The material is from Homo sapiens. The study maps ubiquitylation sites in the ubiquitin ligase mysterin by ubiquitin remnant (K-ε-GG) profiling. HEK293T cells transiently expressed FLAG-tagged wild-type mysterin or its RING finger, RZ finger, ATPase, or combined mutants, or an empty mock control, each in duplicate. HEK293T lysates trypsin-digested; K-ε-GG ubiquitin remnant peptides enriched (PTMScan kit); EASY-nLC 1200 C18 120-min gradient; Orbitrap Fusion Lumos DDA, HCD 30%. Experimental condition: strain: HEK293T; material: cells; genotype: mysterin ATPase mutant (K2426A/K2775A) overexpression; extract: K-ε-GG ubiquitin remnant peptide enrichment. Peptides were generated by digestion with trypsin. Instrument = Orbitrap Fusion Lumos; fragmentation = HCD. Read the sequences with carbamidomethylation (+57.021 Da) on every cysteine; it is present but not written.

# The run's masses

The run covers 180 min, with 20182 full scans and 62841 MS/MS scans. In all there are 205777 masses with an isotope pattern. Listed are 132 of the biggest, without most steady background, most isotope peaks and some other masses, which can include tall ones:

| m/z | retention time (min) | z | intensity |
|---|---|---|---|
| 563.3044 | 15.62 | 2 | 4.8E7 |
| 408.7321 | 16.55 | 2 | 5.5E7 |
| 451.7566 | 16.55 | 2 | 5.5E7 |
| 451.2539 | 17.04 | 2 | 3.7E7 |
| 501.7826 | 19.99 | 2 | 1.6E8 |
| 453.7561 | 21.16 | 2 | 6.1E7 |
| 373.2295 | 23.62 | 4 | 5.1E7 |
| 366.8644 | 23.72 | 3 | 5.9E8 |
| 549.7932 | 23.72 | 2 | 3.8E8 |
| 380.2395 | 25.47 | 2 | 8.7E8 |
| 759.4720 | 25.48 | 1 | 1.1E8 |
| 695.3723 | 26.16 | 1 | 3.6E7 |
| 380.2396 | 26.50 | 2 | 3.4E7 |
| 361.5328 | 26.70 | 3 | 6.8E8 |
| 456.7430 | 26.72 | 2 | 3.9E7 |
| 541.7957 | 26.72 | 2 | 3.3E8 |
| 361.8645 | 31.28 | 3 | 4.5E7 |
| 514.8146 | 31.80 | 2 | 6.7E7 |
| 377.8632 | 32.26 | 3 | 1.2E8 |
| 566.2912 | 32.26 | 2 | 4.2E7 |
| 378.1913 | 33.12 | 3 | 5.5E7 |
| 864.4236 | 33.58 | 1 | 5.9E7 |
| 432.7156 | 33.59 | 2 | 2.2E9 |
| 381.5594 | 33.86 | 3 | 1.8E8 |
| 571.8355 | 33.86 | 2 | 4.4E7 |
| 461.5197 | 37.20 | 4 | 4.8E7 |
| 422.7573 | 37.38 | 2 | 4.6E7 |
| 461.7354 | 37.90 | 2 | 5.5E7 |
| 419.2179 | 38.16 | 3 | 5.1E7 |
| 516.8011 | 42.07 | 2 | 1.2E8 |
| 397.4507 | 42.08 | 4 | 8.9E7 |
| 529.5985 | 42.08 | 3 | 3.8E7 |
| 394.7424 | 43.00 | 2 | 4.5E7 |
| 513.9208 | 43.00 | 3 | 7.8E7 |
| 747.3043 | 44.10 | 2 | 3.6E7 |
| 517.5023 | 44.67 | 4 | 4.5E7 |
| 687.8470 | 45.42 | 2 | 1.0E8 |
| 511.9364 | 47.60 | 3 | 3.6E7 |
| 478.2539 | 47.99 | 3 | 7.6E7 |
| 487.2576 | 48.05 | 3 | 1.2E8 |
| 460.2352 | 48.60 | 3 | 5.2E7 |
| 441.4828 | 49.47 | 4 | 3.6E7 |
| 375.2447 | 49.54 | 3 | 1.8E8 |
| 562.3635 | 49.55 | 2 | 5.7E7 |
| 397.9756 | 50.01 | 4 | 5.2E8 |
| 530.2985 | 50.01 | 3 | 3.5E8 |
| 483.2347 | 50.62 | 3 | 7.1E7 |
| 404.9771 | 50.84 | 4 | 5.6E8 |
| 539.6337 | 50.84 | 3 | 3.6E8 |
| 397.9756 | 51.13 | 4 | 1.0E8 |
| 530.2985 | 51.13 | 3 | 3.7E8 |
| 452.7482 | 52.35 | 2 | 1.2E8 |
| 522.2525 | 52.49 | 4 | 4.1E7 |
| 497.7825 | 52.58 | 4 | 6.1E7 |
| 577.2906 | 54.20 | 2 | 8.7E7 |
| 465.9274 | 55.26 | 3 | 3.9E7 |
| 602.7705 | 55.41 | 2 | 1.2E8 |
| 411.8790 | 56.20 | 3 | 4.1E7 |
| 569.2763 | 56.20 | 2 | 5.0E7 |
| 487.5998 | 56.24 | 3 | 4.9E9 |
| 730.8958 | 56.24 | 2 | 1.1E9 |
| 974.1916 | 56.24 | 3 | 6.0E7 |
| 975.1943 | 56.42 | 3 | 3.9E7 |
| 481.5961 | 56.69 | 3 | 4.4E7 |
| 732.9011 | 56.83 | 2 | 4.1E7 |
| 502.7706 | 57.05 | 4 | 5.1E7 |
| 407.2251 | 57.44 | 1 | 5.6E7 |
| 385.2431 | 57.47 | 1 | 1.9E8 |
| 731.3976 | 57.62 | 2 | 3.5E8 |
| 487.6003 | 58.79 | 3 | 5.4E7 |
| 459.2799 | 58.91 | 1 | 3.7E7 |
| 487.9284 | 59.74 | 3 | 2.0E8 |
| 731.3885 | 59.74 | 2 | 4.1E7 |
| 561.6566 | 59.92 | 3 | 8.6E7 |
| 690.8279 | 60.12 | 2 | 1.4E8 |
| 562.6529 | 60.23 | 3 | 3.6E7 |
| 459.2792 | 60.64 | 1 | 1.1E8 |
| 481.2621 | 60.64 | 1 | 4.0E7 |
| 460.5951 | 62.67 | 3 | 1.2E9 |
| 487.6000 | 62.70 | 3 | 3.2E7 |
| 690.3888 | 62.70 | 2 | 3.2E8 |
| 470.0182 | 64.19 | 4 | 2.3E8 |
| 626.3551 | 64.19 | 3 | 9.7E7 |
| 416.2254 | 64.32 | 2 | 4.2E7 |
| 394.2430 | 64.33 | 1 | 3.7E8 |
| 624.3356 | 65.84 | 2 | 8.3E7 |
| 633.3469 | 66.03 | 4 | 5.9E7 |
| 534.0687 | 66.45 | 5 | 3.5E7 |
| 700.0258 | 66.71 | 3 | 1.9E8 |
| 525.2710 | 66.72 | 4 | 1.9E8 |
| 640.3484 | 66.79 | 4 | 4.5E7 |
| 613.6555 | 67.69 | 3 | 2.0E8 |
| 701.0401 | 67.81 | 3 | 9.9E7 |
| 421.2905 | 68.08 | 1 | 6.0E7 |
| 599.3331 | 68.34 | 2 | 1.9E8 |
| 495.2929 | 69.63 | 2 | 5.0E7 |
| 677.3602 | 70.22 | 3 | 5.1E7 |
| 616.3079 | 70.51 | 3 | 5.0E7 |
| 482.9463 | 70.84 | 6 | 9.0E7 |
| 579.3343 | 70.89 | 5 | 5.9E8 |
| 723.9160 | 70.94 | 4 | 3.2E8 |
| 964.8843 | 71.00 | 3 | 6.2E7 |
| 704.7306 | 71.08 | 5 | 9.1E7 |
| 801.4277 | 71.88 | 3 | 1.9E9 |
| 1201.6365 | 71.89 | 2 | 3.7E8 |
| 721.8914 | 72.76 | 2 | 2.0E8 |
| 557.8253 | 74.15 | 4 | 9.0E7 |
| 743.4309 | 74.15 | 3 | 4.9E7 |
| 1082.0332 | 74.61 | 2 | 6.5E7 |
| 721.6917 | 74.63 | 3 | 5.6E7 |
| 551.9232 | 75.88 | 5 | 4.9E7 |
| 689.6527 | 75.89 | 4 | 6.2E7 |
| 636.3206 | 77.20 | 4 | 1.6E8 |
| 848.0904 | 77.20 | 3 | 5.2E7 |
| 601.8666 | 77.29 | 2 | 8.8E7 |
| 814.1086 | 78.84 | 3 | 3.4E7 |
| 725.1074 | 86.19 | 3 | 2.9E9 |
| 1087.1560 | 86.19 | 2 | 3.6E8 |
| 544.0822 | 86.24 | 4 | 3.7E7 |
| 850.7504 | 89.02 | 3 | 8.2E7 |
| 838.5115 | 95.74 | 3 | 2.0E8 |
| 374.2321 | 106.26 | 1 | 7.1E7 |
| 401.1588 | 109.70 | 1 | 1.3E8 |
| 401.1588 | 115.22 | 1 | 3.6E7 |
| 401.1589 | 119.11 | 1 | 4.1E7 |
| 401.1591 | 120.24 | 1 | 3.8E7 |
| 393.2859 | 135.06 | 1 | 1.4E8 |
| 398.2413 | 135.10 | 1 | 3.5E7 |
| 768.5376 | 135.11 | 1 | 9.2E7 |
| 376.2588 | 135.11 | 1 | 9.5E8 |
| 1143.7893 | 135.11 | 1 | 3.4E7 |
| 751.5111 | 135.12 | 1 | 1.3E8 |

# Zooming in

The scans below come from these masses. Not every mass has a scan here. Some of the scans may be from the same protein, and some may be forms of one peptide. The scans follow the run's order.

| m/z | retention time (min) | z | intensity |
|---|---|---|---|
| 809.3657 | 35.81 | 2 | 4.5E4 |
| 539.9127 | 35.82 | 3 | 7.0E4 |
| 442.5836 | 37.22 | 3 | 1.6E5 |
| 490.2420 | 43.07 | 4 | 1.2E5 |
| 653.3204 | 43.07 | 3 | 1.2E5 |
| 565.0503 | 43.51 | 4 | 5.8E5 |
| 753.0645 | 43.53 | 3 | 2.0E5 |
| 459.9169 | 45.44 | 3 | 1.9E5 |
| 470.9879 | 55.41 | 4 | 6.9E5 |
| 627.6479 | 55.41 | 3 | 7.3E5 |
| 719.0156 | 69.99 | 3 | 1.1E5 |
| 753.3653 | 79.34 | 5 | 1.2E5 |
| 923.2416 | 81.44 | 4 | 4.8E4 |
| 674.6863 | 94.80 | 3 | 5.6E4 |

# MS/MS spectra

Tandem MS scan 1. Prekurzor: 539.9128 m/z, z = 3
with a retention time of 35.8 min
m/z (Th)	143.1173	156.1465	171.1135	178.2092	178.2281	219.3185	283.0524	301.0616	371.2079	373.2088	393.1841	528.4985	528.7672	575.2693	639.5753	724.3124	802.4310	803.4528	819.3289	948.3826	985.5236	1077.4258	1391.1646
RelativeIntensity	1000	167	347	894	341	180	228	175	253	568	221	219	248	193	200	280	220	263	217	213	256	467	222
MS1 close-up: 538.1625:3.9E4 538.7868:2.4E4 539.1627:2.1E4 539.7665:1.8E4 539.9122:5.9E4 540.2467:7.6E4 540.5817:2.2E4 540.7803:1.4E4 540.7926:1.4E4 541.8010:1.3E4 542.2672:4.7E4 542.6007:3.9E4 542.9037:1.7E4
Fragment assignments: 143.1173 a2, 373.2088 y3, 1077.4258 y9, 171.1135 b2, 724.3124 y12 2+, 371.2079 internal AGK[GG], 948.3826 y8, 575.2693 y5
ID: AVAGK[GG]EEEDSDPEK
Est. probability: 90%
Protein: Phospholipid-transporting ATPase ABCA3 (ABCA3, Q99758)

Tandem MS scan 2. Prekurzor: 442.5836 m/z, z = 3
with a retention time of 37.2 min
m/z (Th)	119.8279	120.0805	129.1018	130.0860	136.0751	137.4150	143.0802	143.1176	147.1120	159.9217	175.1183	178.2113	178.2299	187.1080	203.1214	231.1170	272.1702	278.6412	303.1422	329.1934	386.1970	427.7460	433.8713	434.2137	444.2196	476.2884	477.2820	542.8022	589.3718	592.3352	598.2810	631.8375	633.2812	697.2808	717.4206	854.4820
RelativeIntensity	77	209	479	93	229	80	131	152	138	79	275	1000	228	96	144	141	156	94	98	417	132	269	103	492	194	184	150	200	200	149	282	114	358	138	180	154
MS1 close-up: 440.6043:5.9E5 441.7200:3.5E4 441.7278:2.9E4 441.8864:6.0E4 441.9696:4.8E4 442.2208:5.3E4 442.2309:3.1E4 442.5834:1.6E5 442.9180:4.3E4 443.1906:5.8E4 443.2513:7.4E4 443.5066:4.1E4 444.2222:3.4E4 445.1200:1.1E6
Fragment assignments: 129.1018 y1-H2O, 427.7460 y6 2+, 589.3718 y4, 542.8022 y8 2+, 476.2884 y3, 717.4206 y5, 854.4820 y6, 477.2820 y7 2+, 592.3352 y9 2+, 147.1120 y1, 143.0802 b2, 130.0860 y1-NH3
ID: AAVMVHQLSK[GG]K
Est. probability: 99%
Protein: Catenin beta-1 (CTNNB1, P35222)

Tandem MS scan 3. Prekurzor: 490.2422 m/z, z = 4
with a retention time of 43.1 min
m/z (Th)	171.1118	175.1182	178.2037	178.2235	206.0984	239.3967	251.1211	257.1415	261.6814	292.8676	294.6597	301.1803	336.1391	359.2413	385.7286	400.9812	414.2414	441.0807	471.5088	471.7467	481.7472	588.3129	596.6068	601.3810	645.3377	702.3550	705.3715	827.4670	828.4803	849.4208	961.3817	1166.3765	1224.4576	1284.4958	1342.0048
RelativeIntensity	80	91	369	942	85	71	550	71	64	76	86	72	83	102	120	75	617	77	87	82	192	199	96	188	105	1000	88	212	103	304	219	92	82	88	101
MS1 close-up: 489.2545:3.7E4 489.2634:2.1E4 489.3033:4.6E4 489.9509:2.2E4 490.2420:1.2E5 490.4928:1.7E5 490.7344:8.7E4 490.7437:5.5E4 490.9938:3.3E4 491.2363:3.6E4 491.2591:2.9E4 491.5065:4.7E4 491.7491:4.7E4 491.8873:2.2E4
Fragment assignments: 414.2414 y6 2+, 827.4670 y6, 601.3810 y4, 359.2413 y3, 596.6068 y15 3+, 175.1182 y1, 471.7467 y7 2+, 171.1118 b2
ID: AVAGKEEEDSDPEK[GG]ALR
Est. probability: 90%
Protein: Phospholipid-transporting ATPase ABCA3 (ABCA3, Q99758)

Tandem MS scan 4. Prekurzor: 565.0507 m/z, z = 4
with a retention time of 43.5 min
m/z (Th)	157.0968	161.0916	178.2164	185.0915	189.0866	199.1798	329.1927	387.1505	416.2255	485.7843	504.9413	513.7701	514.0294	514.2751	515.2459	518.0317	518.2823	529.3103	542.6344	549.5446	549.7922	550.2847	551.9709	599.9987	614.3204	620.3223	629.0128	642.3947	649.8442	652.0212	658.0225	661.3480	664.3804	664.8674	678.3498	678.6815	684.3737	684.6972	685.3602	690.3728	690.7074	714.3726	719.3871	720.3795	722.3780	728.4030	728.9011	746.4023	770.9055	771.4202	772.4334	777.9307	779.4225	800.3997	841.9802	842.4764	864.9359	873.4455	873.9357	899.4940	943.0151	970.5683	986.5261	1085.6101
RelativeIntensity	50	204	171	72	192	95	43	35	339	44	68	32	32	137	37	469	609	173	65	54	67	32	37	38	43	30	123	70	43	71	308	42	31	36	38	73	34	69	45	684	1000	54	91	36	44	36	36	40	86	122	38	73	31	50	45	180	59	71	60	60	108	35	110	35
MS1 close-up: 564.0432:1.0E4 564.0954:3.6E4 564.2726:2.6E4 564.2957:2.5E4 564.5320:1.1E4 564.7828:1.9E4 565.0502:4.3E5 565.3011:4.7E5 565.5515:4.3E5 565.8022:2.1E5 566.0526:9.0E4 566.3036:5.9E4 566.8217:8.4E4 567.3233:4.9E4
Fragment assignments: 690.7074 y18 3+ 13C, 690.3728 y18 3+, 518.2823 y18 4+ 13C, 518.0317 y18 4+, 416.2255 y4, 658.0225 y17 3+, 161.0916 a2, 189.0866 b2, 842.4764 y8, 529.3103 y5, 629.0128 y16 3+, 986.5261 y17 2+, 943.0151 y16 2+, 719.3871 y19 3+, 777.9307 y13 2+, 185.0915 internal SP, 642.3947 y6, 899.4940 y15 2+, 864.9359 b15 2+, 157.0968 internal SP-CO, 841.9802 y14 2+, 485.7843 y9 2+, 329.1927 y3, 599.9987 y15 3+, 515.2459 internal PSSDK, 728.9011 y12 2+ 13C, 728.4030 y12 2+, 1085.6101 y10, 387.1505 internal PSSD, 970.5683 y9, 664.3804 y11 2+
ID: TSPSSDKVQK[GG]DKAELISGPR
Est. probability: 95%
Protein: Vitamin K-dependent gamma-carboxylase (GGCX, P38435)

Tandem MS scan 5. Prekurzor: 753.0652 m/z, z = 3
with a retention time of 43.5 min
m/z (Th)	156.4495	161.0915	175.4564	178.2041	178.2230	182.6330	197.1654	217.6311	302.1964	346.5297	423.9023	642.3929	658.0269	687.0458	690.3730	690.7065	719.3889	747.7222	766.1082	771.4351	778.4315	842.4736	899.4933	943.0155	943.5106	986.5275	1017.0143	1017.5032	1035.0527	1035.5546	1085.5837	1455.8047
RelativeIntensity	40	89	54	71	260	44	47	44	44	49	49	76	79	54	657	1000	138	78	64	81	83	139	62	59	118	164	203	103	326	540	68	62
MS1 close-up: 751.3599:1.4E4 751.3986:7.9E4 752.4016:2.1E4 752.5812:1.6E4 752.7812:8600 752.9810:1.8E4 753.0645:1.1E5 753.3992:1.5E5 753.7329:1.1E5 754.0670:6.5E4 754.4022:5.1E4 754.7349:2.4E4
Fragment assignments: 690.7065 y18 3+ 13C, 690.3730 y18 3+, 1035.5546 y18 2+ 13C, 1035.0527 y18 2+, 986.5275 y17 2+, 842.4736 y8, 719.3889 y12-H2O 2+, 943.5106 y16 2+ 13C, 161.0915 a2, 771.4351 y7, 642.3929 y6, 899.4933 y15 2+, 943.0155 y16 2+
ID: TSPSSDKVQK[GG]DKAELISGPR
Est. probability: 45%
Also possible: TSPSSDK[GG]VQKDKAELISGPR 30%; TSPSSDKVQKDK[GG]AELISGPR 15%
Too few site-determining ions to place the modification firmly.
Protein: Vitamin K-dependent gamma-carboxylase (GGCX, P38435)

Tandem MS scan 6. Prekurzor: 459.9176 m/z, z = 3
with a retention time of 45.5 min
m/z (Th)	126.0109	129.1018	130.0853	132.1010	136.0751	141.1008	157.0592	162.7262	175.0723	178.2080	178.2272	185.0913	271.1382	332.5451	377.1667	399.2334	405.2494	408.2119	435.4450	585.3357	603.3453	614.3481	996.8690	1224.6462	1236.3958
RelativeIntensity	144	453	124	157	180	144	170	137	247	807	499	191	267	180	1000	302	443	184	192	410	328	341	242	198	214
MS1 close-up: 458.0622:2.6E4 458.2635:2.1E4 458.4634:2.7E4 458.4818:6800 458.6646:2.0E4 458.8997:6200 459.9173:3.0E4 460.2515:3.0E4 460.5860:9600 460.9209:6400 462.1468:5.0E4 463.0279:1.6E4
Fragment assignments: 377.1667 y4, 405.2494 b3, 585.3357 b5-H2O, 603.3453 b5, 399.2334 internal VGK[GG], 175.0723 y2-H2O, 136.0751 imm Y
ID: KLYPTVGK[GG]PSSS
Est. probability: 90%
Protein: Mitochondrial fission process protein 1 (MTFP1, Q9UDX5)

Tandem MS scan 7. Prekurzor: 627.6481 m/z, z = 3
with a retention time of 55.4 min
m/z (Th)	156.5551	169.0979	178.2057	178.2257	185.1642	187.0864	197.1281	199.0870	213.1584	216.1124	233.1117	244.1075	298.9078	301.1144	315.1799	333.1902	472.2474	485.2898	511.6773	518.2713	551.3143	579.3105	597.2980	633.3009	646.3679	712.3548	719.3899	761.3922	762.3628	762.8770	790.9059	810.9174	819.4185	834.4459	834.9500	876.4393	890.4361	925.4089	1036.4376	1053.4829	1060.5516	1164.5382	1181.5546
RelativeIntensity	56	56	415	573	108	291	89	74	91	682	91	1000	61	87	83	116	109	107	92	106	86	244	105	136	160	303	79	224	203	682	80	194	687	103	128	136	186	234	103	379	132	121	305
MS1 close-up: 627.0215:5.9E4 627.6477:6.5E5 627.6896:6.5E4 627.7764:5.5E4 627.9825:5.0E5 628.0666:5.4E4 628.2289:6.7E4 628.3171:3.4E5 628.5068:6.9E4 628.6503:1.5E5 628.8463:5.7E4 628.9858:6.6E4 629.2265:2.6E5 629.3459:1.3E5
Fragment assignments: 244.1075 b2, 819.4185 y12 2+, 762.8770 y11 2+, 216.1124 a2, 1181.5546 y9, 712.3548 y10 2+, 761.3922 y6, 890.4361 y7, 646.3679 y5, 1164.5382 y9-NH3, 472.2474 internal TK[GG]Q, 301.1144 internal DGQ, 315.1799 internal WK
ID: GWLTK[GG]QYEDGQWKK
Est. probability: 98%
Protein: Myosin phosphatase Rho-interacting protein (MPRIP, Q6WCQ1)

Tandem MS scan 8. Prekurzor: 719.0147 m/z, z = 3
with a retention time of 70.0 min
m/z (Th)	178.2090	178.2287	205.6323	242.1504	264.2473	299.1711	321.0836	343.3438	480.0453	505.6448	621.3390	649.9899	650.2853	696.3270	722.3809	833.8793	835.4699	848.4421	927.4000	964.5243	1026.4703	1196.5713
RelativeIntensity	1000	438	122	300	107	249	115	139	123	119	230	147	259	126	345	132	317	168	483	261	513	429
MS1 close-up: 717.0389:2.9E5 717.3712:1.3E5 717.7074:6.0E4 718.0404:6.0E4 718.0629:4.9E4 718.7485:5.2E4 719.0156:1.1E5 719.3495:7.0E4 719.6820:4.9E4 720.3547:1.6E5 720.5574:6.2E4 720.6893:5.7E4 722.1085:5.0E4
Fragment assignments: 722.3809 y6, 835.4699 y7, 964.5243 y8, 621.3390 y5
ID: YDEALENNK[GG]ELTAEVFR
Est. probability: 90%
Protein: Ninein (NIN, Q8N4C6)

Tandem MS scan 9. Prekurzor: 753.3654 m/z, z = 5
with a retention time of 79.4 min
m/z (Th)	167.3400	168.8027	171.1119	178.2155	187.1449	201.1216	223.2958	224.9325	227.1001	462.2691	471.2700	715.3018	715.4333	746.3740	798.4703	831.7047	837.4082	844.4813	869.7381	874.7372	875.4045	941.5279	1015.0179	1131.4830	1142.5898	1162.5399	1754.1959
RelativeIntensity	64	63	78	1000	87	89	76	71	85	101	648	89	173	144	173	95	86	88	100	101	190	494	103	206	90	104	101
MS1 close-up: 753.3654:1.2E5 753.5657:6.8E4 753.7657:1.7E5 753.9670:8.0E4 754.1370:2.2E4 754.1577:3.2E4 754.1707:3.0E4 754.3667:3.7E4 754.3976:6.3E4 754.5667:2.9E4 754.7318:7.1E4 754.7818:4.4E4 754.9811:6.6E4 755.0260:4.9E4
Fragment assignments: 471.2700 y9 2+, 941.5279 y9, 1131.4830 b11, 715.4333 y7, 874.7372 b22 3+, 462.2691 y9-H2O 2+, 844.4813 y8, 171.1119 b2
ID: AVAGKEEEDSDPEK[GG]ALRNEYFEAEPEDLVAGIK
Est. probability: 55%
Also possible: anything else 45%
Protein: Phospholipid-transporting ATPase ABCA3 (ABCA3, Q99758), if the peptide is right

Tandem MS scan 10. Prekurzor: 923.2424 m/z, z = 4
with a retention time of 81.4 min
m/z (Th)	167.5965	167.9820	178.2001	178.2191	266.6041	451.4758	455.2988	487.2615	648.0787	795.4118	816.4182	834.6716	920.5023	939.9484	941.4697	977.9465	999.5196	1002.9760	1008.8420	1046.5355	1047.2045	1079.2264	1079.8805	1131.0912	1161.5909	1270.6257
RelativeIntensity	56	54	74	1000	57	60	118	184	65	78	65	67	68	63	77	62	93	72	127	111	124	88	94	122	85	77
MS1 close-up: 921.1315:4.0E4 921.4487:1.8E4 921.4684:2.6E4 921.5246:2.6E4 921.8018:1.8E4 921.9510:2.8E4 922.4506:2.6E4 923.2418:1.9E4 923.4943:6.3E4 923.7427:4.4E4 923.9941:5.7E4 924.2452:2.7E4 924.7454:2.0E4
Fragment assignments: 487.2615 y4, 1131.0912 y22 2+, 455.2988 b3, 1079.2264 y31 3+, 816.4182 y7
ID: VLK[GG]VLSVCSSNKPAIVEAGGMQALGLHLTDPSQR
Est. probability: 55%
Also possible: VLKVLSVCSSNK[GG]PAIVEAGGMQALGLHLTDPSQR 5%; anything else 40%
Too few site-determining ions to place the modification firmly.
Protein: Catenin beta-1 (CTNNB1, P35222), if the peptide is right

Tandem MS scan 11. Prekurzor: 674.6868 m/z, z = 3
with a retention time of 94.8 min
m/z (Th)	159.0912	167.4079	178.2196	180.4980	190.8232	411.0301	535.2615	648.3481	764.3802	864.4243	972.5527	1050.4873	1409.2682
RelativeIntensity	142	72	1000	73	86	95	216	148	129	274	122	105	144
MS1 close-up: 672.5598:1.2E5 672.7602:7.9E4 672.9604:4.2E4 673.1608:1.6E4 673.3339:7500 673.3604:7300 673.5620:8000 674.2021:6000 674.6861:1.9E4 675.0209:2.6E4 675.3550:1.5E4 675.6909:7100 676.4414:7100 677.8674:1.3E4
Fragment assignments: 864.4243 y7, 535.2615 y4, 648.3481 y5, 159.0912 imm W, 972.5527 b8, 1050.4873 y8
ID: IGK[GG]LLGFEWTDLSSWR
Est. probability: 90%
Protein: Vitamin K-dependent gamma-carboxylase (GGCX, P38435)

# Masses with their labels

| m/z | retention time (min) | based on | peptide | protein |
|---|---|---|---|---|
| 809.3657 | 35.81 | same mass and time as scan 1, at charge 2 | AVAGK[GG]EEEDSDPEK | ABCA3 |
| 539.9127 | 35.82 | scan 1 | AVAGK[GG]EEEDSDPEK | ABCA3 |
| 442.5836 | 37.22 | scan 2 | AAVMVHQLSK[GG]K | CTNNB1 |
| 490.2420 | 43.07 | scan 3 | AVAGKEEEDSDPEK[GG]ALR | ABCA3 |
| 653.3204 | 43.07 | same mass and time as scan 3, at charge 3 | AVAGKEEEDSDPEK[GG]ALR | ABCA3 |
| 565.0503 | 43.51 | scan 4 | TSPSSDKVQK[GG]DKAELISGPR | GGCX |
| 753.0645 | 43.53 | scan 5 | TSPSSDKVQK[GG]DKAELISGPR (site uncertain) | GGCX |
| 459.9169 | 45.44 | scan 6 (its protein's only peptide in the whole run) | KLYPTVGK[GG]PSSS | MTFP1 (rests on one peptide) |
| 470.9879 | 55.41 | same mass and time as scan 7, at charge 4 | GWLTK[GG]QYEDGQWKK | MPRIP |
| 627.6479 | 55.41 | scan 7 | GWLTK[GG]QYEDGQWKK | MPRIP |
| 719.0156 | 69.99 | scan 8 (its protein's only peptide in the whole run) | YDEALENNK[GG]ELTAEVFR | NIN (rests on one peptide) |
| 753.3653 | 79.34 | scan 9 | AVAGKEEEDSDPEK[GG]ALRNEYFEAEPEDLVAGIK (uncertain) | ABCA3, if the peptide is right |
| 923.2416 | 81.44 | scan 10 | VLK[GG]VLSVCSSNKPAIVEAGGMQALGLHLTDPSQR (uncertain) | CTNNB1, if the peptide is right |
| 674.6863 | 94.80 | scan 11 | IGK[GG]LLGFEWTDLSSWR | GGCX |

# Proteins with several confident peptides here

- Scans 1 and 3: 2 peptides of Phospholipid-transporting ATPase ABCA3 (ABCA3, Q99758). These scans cover residues 499-515 of its 1704 residues. Scan 9 may belong here too.
- Scans 4, 5 and 11: 2 peptides of Vitamin K-dependent gamma-carboxylase (GGCX, P38435). These scans cover residues 10-29 and 34-49 of its 758 residues.